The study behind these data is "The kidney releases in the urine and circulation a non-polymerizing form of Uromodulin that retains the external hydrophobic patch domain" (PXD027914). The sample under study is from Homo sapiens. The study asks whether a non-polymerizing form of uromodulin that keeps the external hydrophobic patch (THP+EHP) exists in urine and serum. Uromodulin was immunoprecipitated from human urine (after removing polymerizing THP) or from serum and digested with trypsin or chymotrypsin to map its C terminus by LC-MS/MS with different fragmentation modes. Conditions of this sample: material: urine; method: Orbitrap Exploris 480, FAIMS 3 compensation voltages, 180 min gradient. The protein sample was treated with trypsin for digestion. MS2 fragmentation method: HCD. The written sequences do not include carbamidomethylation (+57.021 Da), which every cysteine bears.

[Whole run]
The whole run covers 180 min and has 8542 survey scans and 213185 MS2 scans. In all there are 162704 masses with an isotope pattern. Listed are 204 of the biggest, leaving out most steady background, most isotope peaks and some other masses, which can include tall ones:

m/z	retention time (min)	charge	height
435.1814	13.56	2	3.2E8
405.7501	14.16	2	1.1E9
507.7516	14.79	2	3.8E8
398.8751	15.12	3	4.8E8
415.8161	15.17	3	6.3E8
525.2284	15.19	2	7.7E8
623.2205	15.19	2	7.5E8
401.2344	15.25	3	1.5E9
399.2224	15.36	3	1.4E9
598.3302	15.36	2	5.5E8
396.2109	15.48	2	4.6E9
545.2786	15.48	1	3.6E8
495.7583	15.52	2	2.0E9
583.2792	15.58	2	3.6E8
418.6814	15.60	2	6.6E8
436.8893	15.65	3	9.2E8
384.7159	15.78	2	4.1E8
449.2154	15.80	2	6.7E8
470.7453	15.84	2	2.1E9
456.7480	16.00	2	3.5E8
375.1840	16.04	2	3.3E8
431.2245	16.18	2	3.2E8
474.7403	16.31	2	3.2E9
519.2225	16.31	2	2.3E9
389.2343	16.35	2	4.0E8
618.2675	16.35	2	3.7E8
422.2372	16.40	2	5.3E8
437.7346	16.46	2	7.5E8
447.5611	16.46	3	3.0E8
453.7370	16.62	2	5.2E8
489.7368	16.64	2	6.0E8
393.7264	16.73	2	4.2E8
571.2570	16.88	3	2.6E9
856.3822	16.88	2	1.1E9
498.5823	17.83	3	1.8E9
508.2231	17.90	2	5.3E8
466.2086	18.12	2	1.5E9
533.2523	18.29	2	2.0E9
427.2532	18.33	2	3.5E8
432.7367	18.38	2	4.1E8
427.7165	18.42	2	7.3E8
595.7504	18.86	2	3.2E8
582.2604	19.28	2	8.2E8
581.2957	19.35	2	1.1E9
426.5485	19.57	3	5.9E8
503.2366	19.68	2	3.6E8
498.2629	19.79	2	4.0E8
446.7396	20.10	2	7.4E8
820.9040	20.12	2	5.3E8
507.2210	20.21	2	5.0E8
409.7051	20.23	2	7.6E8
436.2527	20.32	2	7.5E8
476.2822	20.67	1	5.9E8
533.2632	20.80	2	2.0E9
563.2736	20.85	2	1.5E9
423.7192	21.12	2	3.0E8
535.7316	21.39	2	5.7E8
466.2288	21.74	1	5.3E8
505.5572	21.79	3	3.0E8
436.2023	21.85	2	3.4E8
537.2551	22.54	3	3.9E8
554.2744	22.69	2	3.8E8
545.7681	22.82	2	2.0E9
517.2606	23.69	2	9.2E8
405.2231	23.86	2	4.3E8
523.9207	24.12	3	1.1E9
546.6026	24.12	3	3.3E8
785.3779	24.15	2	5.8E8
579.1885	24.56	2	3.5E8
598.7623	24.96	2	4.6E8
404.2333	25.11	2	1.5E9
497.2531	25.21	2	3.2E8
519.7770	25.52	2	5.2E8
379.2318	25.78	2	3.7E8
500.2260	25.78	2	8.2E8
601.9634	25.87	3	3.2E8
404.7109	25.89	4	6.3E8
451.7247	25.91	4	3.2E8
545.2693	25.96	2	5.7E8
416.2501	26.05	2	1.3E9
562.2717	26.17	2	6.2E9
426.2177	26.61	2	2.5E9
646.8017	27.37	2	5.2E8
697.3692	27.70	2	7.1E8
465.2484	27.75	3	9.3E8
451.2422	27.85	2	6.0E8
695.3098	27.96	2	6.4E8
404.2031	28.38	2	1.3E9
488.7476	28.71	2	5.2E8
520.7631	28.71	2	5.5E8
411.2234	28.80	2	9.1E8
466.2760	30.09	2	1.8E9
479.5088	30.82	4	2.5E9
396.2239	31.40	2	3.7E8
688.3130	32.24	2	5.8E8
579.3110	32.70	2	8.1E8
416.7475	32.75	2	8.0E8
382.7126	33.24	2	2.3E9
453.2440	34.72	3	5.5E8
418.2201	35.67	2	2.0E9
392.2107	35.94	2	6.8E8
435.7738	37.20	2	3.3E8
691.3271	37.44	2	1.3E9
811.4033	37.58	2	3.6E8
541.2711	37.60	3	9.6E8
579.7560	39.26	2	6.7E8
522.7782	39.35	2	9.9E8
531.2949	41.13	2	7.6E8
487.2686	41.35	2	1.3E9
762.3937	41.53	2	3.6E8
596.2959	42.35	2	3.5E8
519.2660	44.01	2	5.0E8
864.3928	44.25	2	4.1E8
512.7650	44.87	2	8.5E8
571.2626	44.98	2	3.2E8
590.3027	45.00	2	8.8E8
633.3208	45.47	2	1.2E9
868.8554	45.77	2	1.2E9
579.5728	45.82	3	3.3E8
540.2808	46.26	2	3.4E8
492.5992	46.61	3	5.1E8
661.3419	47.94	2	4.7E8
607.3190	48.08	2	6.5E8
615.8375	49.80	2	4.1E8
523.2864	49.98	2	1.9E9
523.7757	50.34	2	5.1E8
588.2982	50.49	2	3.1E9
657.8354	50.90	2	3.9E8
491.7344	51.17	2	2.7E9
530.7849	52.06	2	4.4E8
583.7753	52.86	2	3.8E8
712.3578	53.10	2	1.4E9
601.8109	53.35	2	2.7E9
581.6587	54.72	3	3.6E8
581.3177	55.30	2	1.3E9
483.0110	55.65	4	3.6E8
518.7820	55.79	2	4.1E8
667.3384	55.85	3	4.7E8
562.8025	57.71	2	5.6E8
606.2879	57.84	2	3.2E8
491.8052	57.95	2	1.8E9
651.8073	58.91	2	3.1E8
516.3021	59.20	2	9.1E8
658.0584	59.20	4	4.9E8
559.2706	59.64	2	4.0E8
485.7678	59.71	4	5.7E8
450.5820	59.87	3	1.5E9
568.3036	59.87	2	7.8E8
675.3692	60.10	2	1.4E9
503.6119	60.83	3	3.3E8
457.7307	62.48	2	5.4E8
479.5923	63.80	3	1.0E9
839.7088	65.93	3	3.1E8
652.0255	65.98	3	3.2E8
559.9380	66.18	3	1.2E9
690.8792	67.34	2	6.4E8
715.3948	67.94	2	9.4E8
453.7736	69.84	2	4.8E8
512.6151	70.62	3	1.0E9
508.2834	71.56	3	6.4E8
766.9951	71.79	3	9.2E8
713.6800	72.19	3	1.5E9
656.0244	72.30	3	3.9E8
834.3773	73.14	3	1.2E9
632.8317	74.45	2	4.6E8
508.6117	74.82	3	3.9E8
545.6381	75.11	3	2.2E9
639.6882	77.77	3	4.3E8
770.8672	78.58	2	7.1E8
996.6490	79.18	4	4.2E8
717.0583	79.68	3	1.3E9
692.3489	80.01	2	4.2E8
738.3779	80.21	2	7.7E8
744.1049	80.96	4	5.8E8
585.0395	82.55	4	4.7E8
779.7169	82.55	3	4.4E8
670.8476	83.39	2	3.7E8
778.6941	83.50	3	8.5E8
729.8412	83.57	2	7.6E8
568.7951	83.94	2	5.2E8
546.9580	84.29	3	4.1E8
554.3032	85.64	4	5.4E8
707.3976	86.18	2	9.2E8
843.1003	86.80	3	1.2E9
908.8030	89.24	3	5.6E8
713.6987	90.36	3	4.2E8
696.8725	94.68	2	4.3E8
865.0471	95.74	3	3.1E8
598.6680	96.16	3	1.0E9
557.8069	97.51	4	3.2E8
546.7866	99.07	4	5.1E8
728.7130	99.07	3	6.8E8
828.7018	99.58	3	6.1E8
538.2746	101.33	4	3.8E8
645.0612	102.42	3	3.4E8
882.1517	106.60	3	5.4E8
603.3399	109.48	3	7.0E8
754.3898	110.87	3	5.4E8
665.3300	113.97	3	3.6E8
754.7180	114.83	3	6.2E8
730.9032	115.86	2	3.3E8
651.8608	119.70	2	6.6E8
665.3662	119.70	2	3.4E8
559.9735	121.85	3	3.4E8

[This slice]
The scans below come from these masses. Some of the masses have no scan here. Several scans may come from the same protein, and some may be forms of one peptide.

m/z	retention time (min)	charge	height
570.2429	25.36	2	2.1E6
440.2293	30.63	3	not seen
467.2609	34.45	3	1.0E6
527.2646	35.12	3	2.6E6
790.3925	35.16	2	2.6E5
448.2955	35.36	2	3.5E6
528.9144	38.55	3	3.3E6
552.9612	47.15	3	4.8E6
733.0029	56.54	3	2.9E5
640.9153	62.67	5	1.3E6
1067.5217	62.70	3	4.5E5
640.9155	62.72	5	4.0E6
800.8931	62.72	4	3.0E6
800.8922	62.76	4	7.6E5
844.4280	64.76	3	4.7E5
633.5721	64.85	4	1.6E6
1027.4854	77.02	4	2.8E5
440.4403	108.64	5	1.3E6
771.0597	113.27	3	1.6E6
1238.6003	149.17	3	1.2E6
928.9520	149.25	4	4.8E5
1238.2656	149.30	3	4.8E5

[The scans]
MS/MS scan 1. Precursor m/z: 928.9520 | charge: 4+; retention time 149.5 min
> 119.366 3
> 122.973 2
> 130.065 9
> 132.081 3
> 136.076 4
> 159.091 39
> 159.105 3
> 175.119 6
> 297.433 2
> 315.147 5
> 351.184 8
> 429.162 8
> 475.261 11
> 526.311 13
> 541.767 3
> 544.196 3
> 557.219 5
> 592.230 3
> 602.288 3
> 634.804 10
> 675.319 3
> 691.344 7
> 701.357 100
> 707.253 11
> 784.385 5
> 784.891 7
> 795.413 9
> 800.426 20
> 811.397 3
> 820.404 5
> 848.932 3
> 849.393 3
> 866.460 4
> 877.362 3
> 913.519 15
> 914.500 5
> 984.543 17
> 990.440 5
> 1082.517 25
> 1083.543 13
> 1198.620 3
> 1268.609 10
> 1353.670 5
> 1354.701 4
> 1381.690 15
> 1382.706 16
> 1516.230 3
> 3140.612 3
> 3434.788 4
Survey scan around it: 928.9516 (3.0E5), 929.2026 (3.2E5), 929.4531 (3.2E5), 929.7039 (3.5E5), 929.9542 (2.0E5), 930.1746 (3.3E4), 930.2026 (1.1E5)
Interpreted peaks: imm. Y 136.08, imm. W 159.09, y1 175.12, WAG internal 315.15, y6^2 351.18, DPDT internal 429.16, y4 475.26, b4 526.31, b10^2 541.77, PGN(deam)ATD internal 557.22, PDTDY internal 592.23, b11^2 634.80, b12^2 691.34, y6 701.36, PDTDYD internal 707.25, b13^2 784.39, b13^2 iso1 784.89, b7 795.41, y7 800.43, b14-NH3^2 811.40, b8 866.46, y8 913.52, y9 984.54, b10 1082.52, b11 1268.61, b12 1381.69
Sequence: RQQLPGN(deam)ATDWIWAGLDPDTDYDVALVPESNVR, probability 85%
From: von Willebrand factor A domain-containing protein 1 (VWA1, Q6PCB0)

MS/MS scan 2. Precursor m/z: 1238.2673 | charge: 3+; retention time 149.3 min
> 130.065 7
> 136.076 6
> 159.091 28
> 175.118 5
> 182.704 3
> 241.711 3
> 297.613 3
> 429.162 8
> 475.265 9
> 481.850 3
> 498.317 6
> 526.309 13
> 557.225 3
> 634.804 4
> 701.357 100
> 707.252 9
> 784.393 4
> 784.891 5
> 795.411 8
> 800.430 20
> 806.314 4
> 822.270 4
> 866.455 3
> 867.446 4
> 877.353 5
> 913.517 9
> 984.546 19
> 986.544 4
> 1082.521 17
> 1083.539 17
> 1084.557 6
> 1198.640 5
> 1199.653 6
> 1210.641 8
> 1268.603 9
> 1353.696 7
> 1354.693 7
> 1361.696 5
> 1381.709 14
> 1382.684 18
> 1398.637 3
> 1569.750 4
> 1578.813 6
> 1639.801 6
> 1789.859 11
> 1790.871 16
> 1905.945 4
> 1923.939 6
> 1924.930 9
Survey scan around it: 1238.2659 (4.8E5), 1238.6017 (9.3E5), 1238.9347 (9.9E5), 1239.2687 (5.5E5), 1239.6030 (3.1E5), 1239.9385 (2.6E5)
Same neutral mass as scan 1, at another charge and at about the same time. The peaks in common include scan 1's b11^2, b13^2, y1, y4, y6, y7, y8 and y9.
Interpreted peaks: imm. Y 136.08, imm. W 159.09, y1 175.12, DPDT internal 429.16, y4 475.27, a4 498.32, b4 526.31, b11^2 634.80, y6 701.36, PDTDYD internal 707.25, b13^2 784.39, b13^2 iso1 784.89, b7 795.41, y7 800.43, b8 866.46, y8 913.52, y9 984.55, b10 1082.52, y11 1198.64, y11 iso1 1199.65, b11 1268.60, y12 1361.70, y16 1789.86, y16 iso1 1790.87, b17-H2O 1905.95, b17 1923.94, b17 iso1 1924.93
Sequence: RQQLPGN(deam)ATDWIWAGLDPDTDYDVALVPESNVR, probability 95%
From: von Willebrand factor A domain-containing protein 1 (VWA1, Q6PCB0)

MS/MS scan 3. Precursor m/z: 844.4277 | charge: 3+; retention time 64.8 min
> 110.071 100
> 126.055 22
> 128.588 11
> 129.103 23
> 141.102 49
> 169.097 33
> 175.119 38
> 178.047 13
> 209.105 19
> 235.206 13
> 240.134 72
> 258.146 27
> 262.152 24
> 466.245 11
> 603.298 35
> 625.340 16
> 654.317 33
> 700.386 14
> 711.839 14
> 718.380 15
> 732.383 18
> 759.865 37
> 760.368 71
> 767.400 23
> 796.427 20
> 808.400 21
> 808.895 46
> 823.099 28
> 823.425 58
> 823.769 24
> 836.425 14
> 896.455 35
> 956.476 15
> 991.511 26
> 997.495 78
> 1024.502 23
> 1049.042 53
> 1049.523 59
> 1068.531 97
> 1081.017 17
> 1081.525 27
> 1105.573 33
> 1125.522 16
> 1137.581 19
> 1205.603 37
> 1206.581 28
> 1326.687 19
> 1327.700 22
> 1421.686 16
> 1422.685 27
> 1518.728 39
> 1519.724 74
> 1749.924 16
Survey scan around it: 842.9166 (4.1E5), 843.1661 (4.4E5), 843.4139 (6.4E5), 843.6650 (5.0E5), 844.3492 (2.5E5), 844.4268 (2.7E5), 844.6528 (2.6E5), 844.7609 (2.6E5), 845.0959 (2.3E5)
Interpreted peaks: imm. H 110.07, y1 175.12, HA internal 209.11, b3-H2O 240.13, b3 258.15, y4 466.25, y11^2 603.30, y6 654.32, b13^2 732.38, y7 767.40, parent-CH4SO^3 823.10, y15^2 836.43, y8 896.46, y9 997.50, b19-H2O^2 1024.50, y10 1068.53, y19^2 1081.02, y19^2 iso1 1081.53, y20-CH4SO^2 1105.57, y20^2 1137.58, y11 1205.60, b12 1326.69, b12 iso1 1327.70
Sequence: GSILDAM(ox)RPQQLHATEITSSGFR, probability 99%
From: von Willebrand factor A domain-containing protein 1 (VWA1, Q6PCB0)

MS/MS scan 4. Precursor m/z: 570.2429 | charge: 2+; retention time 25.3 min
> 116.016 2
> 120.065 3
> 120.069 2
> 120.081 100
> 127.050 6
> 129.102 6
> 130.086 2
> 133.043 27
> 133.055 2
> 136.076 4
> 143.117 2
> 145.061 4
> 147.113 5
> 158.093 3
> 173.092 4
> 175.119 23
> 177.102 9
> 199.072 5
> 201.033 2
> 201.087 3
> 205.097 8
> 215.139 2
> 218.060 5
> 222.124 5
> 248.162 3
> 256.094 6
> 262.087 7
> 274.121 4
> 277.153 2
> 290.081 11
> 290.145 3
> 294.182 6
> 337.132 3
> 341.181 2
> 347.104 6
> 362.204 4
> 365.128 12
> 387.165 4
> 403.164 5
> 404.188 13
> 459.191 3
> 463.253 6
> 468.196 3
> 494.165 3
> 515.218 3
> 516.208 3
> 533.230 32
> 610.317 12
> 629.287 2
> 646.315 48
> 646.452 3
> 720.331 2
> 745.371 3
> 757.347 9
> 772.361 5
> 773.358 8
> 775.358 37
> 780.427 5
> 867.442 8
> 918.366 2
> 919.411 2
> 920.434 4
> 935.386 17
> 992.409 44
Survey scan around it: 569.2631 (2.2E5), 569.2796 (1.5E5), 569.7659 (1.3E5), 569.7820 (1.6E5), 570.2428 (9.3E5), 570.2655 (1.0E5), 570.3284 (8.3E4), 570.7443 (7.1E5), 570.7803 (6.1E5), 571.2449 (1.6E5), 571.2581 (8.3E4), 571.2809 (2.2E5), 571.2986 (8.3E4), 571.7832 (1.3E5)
Interpreted peaks: imm. F 120.08, imm. C(cam) 133.04, y1-NH3 158.09, y1 175.12, a2 177.10, b2 205.10, GC internal 218.06, CE-CO internal 262.09, CE internal 290.08, y2 290.15, a3 337.13, GCE internal 347.10, b3 365.13, y3-NH3 387.17, CEI internal 403.16, y3 404.19, y7-H2O^2 459.19, y7^2 468.20, b4 494.17, y4-H2O 515.22, y4-NH3 516.21, y4 533.23, y5-NH3 629.29, y5 646.32, y6-H2O 757.35, y6 775.36, y7-NH3 918.37, y7 935.39, y8 992.41
Sequence: FGCEIENN(deam)R, probability 99%
From: Zinc-alpha-2-glycoprotein (AZGP1, P25311)

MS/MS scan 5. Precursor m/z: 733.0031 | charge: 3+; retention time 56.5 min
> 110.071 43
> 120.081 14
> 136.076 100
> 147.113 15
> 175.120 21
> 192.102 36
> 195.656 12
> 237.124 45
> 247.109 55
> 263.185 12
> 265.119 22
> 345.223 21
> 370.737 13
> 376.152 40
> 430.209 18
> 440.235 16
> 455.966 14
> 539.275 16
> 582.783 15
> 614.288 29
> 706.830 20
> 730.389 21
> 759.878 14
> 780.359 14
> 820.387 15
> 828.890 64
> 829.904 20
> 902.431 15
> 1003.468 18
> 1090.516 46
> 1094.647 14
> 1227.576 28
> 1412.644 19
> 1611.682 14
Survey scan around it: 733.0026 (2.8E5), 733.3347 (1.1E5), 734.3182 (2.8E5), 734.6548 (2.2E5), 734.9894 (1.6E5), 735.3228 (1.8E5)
Interpreted peaks: imm. H 110.07, imm. F 120.08, imm. Y 136.08, y1 175.12, a2 237.12, b2-H2O 247.11, b2 265.12, y3 345.22, b3-H2O 376.15, y8^2 430.21, y12^2 614.29, y14^2 706.83, y7 730.39, y15^2 780.36, y16-NH3^2 820.39, y16^2 828.89, y17^2 902.43, y10 1003.47, y11 1090.52, y12 1227.58, y14 1412.64
Sequence: YTEFPFGQHSSGEAAQDAVR, probability 99%
From: von Willebrand factor A domain-containing protein 1 (VWA1, Q6PCB0)

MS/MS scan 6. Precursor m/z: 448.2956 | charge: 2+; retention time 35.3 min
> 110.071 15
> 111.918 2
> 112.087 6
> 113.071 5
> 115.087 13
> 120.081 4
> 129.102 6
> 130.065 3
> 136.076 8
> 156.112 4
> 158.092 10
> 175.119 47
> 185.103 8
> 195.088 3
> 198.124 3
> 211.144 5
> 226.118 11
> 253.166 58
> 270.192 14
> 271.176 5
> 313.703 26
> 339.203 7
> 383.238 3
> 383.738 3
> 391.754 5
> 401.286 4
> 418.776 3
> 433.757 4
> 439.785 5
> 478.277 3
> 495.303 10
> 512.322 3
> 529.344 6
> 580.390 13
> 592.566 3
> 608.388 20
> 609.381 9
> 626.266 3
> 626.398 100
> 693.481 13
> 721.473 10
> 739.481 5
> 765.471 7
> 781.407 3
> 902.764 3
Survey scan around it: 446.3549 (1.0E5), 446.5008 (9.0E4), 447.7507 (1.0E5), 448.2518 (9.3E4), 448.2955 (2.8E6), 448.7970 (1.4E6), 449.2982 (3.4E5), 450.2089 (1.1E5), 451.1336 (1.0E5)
Interpreted peaks: imm. R-NH3 112.09, y1-NH3 158.09, y1 175.12, PQ-CO internal 198.12, PQ internal 226.12, b2-NH3 253.17, b2 270.19, y2-NH3 271.18, y5^2 313.70, PQI internal 339.20, y6-NH3^2 383.24, y6^2 391.75, y3 401.29, parent-NH3^2 439.79, b4-NH3 478.28, b4 495.30, y4-NH3 512.32, y4 529.34, a5 580.39, b5 608.39, y5 626.40, a6 693.48, b6 721.47, y6-NH3 765.47
Sequence: LRPQILR, probability 99%
From: von Willebrand factor A domain-containing protein 1 (VWA1, Q6PCB0) (or a close relative)

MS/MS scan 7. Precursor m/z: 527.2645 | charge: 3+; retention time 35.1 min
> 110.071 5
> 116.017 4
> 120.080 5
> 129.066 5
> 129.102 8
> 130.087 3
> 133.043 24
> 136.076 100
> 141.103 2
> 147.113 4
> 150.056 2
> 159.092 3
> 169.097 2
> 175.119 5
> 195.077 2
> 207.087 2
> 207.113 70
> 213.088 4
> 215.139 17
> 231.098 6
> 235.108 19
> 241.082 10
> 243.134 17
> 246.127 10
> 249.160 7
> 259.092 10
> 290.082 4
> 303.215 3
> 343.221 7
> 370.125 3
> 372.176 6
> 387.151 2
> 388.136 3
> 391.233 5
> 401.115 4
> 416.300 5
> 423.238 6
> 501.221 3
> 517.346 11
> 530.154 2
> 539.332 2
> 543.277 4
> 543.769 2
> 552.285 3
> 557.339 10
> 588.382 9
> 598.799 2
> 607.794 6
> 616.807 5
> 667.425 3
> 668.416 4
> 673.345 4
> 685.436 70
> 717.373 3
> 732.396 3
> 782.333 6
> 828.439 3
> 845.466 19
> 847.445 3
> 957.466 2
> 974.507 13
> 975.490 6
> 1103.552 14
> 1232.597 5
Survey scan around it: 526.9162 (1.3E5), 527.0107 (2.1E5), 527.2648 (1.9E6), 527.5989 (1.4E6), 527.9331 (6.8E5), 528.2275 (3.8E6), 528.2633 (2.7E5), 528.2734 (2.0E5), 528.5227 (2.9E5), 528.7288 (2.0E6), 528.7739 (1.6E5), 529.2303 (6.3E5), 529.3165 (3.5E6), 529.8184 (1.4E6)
Interpreted peaks: y1-H2O 129.10, y1-NH3 130.09, imm. C(cam) 133.04, imm. Y 136.08, PA-CO internal 141.10, y1 147.11, PA internal 169.10, a2 207.11, TL internal 215.14, EE-CO internal 231.10, b2 235.11, EE-H2O internal 241.08, LE internal 243.13, EE internal 259.09, EC internal 290.08, y2 303.22, y6^2 343.22, EEE-H2O internal 370.13, LEE internal 372.18, EEE internal 388.14, y3 416.30, y7^2 423.24, LEEE internal 501.22, y4 517.35, PATLR internal 539.33, y9-H2O^2 543.28, y9-NH3^2 543.77, y9^2 552.29, y5 588.38, y10-H2O^2 607.79, y10^2 616.81, y6-H2O 667.43, y6-NH3 668.42, y11^2 673.35, y6 685.44, y7-NH3 828.44, y7 845.47, y8 974.51, y9 1103.55, y10 1232.60
Sequence: AYLEEECPATLRK, probability 99%
From: Zinc-alpha-2-glycoprotein (AZGP1, P25311)

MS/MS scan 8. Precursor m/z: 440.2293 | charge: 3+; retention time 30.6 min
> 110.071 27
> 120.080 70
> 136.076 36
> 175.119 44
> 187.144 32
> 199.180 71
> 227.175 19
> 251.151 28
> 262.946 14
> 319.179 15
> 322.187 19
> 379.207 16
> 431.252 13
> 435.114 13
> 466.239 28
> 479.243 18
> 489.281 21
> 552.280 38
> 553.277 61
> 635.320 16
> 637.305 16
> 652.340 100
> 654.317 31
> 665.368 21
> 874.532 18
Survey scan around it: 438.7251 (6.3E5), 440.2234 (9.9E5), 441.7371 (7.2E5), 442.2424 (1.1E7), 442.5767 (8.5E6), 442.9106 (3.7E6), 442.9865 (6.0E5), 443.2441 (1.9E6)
Relative to scan 3, the neutral mass is about 1212.60 Da lighter. The peaks in common include that scan's y1, y4 and y6.
Interpreted peaks: imm. H 110.07, imm. F 120.08, y1 175.12, b2 251.15, b3 322.19, y3 379.21, y4 466.24, b5 552.28, y5 553.28, y6-NH3 637.31, y6 654.32, b6 665.37
Sequence: LHATEITSSGFR, probability 99%
From: von Willebrand factor A domain-containing protein 1 (VWA1, Q6PCB0)

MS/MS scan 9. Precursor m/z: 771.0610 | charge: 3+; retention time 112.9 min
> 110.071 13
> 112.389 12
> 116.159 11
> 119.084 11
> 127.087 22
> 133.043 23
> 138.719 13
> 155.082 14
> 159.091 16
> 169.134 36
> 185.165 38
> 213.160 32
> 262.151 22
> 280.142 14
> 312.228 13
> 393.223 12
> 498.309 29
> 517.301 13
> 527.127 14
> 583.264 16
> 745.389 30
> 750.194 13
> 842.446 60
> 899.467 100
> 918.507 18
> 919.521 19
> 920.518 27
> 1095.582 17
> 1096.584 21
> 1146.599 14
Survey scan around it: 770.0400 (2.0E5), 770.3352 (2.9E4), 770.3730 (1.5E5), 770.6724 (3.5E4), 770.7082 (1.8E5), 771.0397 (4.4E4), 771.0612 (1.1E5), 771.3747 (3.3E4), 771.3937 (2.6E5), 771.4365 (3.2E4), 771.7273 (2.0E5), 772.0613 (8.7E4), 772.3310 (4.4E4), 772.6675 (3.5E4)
Interpreted peaks: GP-CO internal 127.09, GP internal 155.08, imm. W 159.09, a2 185.17, b2 213.16, b3 312.23, b4 498.31, y4 517.30, y6 745.39, y7 842.45, y8 899.47, y10 1095.58, y10 iso1 1096.58
Sequence: VLVWVTDGGSSDPVGPPMQELK, probability 90%
From: von Willebrand factor A domain-containing protein 1 (VWA1, Q6PCB0)

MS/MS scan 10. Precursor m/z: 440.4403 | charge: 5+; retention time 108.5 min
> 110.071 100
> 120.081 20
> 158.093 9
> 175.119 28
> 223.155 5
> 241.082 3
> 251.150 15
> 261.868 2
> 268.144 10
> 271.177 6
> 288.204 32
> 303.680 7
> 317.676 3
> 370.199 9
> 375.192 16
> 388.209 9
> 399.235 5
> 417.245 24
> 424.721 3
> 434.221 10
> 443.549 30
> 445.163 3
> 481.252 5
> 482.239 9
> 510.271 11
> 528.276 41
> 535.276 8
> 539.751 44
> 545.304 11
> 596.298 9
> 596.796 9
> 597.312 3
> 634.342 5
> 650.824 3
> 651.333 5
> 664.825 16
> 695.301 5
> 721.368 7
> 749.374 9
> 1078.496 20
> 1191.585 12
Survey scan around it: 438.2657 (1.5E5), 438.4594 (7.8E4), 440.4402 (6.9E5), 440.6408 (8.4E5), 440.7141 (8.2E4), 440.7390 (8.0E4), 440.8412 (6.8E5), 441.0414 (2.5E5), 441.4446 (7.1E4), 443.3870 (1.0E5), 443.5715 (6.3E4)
Interpreted peaks: imm. H 110.07, imm. F 120.08, y1-NH3 158.09, y1 175.12, a2 223.16, b2 251.15, b4^2 268.14, y2-NH3 271.18, y2 288.20, b5^2 317.68, b3-H2O 370.20, b6^2 375.19, b3 388.21, y3-H2O 399.24, y3 417.25, b7^2 424.72, b11^3 443.55, b12^3 481.25, b8^2 482.24, y4-NH3 528.28, b4 535.28, b9^2 539.75, y4 545.30, b10^2 596.30, b10^2 iso1 596.80, b5 634.34, b11^2 664.83, b12^2 721.37, b6 749.37, b9 1078.50, b10 1191.59
Sequence: HLHFVDVDDLHIIVQELR, probability 99%
From: von Willebrand factor A domain-containing protein 1 (VWA1, Q6PCB0)

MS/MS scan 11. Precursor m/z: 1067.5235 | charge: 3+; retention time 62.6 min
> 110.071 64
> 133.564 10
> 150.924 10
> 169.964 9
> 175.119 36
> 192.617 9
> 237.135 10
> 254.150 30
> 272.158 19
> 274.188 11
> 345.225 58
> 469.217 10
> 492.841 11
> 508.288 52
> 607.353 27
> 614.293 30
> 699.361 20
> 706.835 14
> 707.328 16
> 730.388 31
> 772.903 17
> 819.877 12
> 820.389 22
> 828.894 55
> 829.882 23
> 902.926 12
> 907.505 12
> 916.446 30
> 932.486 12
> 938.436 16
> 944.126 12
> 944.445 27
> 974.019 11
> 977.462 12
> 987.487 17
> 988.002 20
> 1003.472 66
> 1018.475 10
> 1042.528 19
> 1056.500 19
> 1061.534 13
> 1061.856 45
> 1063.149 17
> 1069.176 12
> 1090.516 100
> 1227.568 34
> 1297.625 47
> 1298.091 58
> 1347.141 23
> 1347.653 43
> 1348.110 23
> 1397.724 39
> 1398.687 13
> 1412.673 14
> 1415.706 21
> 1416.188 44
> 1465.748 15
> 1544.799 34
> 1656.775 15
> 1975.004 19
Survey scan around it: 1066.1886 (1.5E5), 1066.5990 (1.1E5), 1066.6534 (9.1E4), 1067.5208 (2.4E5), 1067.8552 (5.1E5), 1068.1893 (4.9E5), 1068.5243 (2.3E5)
Compared with scan 5, the neutral mass is about 1003.56 Da heavier. Recurring here: scan 5's y7, y10, y11, y12, y12^2, y14, y14^2 and y16^2.
Interpreted peaks: imm. H 110.07, y1 175.12, VH internal 237.14, b3-H2O 254.15, b3 272.16, y2 274.19, y3 345.23, b5 508.29, b6 607.35, y12^2 614.29, b13^2 699.36, y14^2 706.84, y7 730.39, b14^2 772.90, y16-H2O^2 819.88, y16-NH3^2 820.39, y16^2 828.89, b9 907.51, y9 916.45, b18^2 987.49, y10 1003.47, parent-H2O^3 1061.53, parent-NH3^3 1061.86, y11 1090.52, y12 1227.57, y24^2 1297.63, y25^2 1347.14, y25^2 iso1 1347.65, b13 1397.72, y14 1412.67, b14 1544.80, y16 1656.78
Sequence: ASLVHVGSRPYTEFPFGQHSSGEAAQDAVR, probability 99%
From: von Willebrand factor A domain-containing protein 1 (VWA1, Q6PCB0)

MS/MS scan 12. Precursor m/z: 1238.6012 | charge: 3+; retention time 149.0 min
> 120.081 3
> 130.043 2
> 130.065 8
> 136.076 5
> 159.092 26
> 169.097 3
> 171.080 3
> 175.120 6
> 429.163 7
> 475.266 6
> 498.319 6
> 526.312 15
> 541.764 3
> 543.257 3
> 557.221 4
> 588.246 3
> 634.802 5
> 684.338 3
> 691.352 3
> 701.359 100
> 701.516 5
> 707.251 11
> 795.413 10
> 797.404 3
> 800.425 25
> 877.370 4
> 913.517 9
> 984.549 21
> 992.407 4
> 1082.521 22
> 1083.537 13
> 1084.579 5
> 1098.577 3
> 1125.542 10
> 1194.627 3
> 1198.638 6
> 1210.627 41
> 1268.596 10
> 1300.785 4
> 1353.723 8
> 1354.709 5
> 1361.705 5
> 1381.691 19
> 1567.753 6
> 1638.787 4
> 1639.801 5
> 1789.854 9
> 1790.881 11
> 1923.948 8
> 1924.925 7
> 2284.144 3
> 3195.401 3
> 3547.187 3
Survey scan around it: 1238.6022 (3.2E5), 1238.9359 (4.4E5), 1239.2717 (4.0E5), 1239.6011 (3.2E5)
Interpreted peaks: imm. Y 136.08, imm. W 159.09, y1 175.12, DPDT internal 429.16, y4 475.27, a4 498.32, b4 526.31, b10^2 541.76, PGN(deam)ATD internal 557.22, b11^2 634.80, y6-NH3 684.34, b12^2 691.35, y6 701.36, PDTDYD internal 707.25, b7 795.41, y7 800.43, y8 913.52, y9 984.55, b10 1082.52, y11 1198.64, b11 1268.60, y12 1361.71, b12 1381.69, b13 1567.75, b14 1638.79, b14 iso1 1639.80, y16 1789.85, b16-H2O 1790.88, b17 1923.95
Sequence: RQQLPGN(deam)ATDWIWAGLDPDTDYDVALVPESNVR selected as M+1, probability 90%
From: von Willebrand factor A domain-containing protein 1 (VWA1, Q6PCB0)

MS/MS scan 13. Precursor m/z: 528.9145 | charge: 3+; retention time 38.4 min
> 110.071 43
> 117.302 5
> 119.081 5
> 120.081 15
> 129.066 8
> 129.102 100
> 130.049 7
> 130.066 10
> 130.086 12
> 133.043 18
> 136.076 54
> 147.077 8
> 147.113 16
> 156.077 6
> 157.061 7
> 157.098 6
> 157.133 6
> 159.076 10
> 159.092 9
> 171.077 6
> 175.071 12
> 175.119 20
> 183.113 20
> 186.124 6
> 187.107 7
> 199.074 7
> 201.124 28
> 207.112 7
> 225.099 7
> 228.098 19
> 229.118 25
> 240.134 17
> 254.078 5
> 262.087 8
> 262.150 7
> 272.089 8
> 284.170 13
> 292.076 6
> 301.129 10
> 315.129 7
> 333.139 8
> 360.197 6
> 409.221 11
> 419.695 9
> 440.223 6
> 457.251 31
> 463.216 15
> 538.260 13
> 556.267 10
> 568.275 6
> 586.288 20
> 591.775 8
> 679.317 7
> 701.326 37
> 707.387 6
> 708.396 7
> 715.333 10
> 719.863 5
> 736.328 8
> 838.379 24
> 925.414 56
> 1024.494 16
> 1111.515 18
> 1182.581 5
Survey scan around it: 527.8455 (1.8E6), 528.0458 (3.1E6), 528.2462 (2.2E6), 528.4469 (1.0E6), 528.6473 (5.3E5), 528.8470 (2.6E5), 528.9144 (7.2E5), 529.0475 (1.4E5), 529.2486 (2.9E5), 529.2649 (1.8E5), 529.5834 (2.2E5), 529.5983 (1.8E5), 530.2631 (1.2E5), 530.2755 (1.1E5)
Interpreted peaks: imm. H 110.07, imm. F 120.08, imm. Y 136.08, SS-CO internal 147.08, SS-H2O internal 157.06, SA internal 159.08, SS internal 175.07, y1 175.12, SV internal 187.11, a2 201.12, SH internal 225.10, b2 229.12, y2 262.15, HY internal 301.13, SSAS internal 333.14, y3 409.22, y6^2 419.70, y7^2 463.22, y4 538.26, y9^2 556.27, y10^2 591.78, y5 701.33, y13^2 736.33, y6 838.38, y7 925.41, y8 1024.49, y9 1111.52
Sequence: LDSSASVSHYEFSR, probability 99%
From: von Willebrand factor A domain-containing protein 1 (VWA1, Q6PCB0)

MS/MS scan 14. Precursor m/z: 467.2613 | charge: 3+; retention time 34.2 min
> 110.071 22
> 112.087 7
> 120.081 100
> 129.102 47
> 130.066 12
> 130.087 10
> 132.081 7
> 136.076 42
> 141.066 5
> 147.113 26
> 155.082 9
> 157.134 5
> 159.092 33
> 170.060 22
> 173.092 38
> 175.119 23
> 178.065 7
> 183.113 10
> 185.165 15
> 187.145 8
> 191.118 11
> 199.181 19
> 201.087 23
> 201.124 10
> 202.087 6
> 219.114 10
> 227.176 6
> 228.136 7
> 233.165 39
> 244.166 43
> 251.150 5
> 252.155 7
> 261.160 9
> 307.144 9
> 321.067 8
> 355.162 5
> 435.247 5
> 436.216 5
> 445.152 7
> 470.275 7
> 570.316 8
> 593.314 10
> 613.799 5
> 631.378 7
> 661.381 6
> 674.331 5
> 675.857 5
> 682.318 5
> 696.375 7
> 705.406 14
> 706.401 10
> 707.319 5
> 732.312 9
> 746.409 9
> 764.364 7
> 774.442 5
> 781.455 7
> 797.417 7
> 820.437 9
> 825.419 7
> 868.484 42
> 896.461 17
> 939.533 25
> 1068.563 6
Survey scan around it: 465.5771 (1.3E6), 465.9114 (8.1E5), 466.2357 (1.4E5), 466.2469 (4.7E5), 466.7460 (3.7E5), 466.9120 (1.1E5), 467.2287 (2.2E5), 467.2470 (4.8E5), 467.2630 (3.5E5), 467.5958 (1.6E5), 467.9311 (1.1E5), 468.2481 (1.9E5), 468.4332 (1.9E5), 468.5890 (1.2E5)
Interpreted peaks: imm. R-NH3 112.09, imm. F 120.08, y1-H2O 129.10, y1-NH3 130.09, y1 147.11, a2 233.17, y2 244.17, b2 261.16, y10^2 470.28, y12^2 570.32, y8 781.46, y9 868.48, y10 939.53, y11 1068.56
Sequence: LFAEASGARPGVPK, probability 99%
From: von Willebrand factor A domain-containing protein 1 (VWA1, Q6PCB0)

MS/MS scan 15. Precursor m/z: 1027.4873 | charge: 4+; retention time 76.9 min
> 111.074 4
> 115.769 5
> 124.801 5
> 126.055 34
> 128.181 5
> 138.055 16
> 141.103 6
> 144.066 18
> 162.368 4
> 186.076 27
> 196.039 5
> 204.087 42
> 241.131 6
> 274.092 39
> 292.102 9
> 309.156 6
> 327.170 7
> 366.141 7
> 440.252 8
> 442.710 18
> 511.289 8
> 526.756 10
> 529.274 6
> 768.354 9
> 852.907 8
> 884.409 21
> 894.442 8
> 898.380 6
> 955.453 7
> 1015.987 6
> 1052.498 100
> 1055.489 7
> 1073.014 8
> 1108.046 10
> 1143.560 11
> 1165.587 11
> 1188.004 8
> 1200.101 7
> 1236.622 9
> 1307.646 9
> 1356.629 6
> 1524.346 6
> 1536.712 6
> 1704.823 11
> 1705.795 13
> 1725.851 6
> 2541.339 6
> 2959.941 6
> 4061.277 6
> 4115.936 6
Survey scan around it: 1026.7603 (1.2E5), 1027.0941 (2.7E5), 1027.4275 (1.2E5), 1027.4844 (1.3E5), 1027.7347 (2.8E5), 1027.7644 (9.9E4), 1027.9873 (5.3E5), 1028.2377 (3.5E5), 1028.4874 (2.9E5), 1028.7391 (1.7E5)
Interpreted peaks: no assignments
Sequence: none found

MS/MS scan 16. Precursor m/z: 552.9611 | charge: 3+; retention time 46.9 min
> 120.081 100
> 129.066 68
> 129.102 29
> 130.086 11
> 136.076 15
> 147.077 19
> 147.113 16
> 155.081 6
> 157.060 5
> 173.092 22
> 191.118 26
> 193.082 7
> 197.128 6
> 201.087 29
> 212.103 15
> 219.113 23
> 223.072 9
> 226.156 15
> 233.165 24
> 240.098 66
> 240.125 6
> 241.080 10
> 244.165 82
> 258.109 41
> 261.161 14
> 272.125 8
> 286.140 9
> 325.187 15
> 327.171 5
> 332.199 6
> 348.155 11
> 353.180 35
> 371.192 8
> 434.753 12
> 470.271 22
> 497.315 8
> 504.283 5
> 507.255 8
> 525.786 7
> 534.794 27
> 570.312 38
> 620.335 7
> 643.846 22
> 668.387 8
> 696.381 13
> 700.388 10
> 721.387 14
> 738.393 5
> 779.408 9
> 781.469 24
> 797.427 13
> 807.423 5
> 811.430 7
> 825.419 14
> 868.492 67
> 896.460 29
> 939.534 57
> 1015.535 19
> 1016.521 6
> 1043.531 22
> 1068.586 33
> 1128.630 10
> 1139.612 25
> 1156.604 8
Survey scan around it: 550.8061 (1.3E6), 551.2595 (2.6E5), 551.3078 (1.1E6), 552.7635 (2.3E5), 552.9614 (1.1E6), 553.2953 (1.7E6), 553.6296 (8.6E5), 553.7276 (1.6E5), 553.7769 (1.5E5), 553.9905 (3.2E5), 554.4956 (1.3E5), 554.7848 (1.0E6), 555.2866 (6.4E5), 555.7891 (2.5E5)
Relative to scan 14, the neutral mass is about 257.10 Da heavier. The peaks in common include scan 14's y1, y2, y8, y9, y10, y10^2, y11 and y12^2.
Interpreted peaks: imm. F 120.08, GA internal 129.07, y1-H2O 129.10, y1-NH3 130.09, y1 147.11, PG internal 155.08, AE-CO internal 173.09, FA-CO internal 191.12, VP internal 197.13, AE internal 201.09, FA internal 219.11, y2-H2O 226.16, LF-CO internal 233.17, b2-H2O 240.10, b2-NH3 241.08, y2 244.17, b2 258.11, LF internal 261.16, AEA internal 272.13, LFA internal 332.20, FAE internal 348.16, b3-H2O 353.18, b3 371.19, y9^2 434.75, y10^2 470.27, y11-H2O^2 525.79, y11^2 534.79, y12^2 570.31, y13^2 643.85, y14^2 700.39, y8 781.47, y9 868.49, y10 939.53, y11 1068.59, y12 1139.61
Sequence: EQLFAEASGARPGVPK, probability 99%
From: von Willebrand factor A domain-containing protein 1 (VWA1, Q6PCB0)

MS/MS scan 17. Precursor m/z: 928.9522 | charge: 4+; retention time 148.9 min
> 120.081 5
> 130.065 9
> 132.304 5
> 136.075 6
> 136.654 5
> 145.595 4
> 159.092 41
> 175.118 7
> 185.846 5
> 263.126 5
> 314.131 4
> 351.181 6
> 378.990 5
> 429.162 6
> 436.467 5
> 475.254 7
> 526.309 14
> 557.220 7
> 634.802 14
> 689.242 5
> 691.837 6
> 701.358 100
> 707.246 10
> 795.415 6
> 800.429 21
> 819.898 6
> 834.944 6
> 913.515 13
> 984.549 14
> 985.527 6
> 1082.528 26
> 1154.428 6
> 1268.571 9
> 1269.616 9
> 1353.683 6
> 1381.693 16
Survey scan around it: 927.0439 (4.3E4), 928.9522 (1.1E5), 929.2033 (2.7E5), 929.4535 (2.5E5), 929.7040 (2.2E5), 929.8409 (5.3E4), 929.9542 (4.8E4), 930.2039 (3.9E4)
Same neutral mass as scan 2, in a different charge state and at about the same time. Recurring here: scan 2's b10, b11^2, y1, y4, y6, y7, y8 and y9.
Interpreted peaks: imm. Y 136.08, imm. W 159.09, y1 175.12, y6^2 351.18, DPDT internal 429.16, y4 475.25, b4 526.31, PGN(deam)ATD internal 557.22, b11^2 634.80, y6 701.36, b7 795.42, y7 800.43, b14^2 819.90, y8 913.52, y9 984.55, b10 1082.53, a12 1353.68, b12 1381.69
Sequence: RQQLPGN(deam)ATDWIWAGLDPDTDYDVALVPESNVR, probability 85%
From: von Willebrand factor A domain-containing protein 1 (VWA1, Q6PCB0)

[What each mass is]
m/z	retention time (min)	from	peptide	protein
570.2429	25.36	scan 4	FGCEIENN(deam)R	AZGP1
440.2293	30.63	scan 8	LHATEITSSGFR	VWA1
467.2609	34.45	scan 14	LFAEASGARPGVPK	VWA1
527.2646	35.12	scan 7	AYLEEECPATLRK	AZGP1
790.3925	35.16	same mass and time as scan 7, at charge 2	AYLEEECPATLRK	AZGP1
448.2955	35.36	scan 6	LRPQILR	VWA1 (or a close relative)
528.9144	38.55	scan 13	LDSSASVSHYEFSR	VWA1
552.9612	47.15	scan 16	EQLFAEASGARPGVPK	VWA1
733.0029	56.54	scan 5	YTEFPFGQHSSGEAAQDAVR	VWA1
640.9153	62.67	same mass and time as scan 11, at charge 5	ASLVHVGSRPYTEFPFGQHSSGEAAQDAVR	VWA1
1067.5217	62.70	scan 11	ASLVHVGSRPYTEFPFGQHSSGEAAQDAVR	VWA1
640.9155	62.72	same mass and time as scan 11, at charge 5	ASLVHVGSRPYTEFPFGQHSSGEAAQDAVR	VWA1
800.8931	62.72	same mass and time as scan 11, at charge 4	ASLVHVGSRPYTEFPFGQHSSGEAAQDAVR	VWA1
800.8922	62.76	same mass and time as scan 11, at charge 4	ASLVHVGSRPYTEFPFGQHSSGEAAQDAVR	VWA1
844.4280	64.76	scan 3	GSILDAM(ox)RPQQLHATEITSSGFR	VWA1
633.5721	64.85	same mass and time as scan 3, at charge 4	GSILDAM(ox)RPQQLHATEITSSGFR	VWA1
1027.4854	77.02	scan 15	unknown	-
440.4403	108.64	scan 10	HLHFVDVDDLHIIVQELR	VWA1
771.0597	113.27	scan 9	VLVWVTDGGSSDPVGPPMQELK	VWA1
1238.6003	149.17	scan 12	RQQLPGN(deam)ATDWIWAGLDPDTDYDVALVPESNVR selected as M+1	VWA1
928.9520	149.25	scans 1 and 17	RQQLPGN(deam)ATDWIWAGLDPDTDYDVALVPESNVR	VWA1
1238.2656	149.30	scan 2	RQQLPGN(deam)ATDWIWAGLDPDTDYDVALVPESNVR	VWA1

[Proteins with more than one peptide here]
- Scans 1, 2, 3, 5, 6, 8, 9, 10, 11, 12, 13, 14, 16 and 17: 11 peptides of von Willebrand factor A domain-containing protein 1 (VWA1, Q6PCB0). These scans cover residues 39-52, 73-102, 122-159, 189-229, 258-290 and 292-298 of its 445 residues. 1 of the peptides could also come from a close relative.
- Scans 4 and 7: 2 peptides of Zinc-alpha-2-glycoprotein (AZGP1, P25311). These scans cover residues 121-129 and 180-192 of its 298 residues.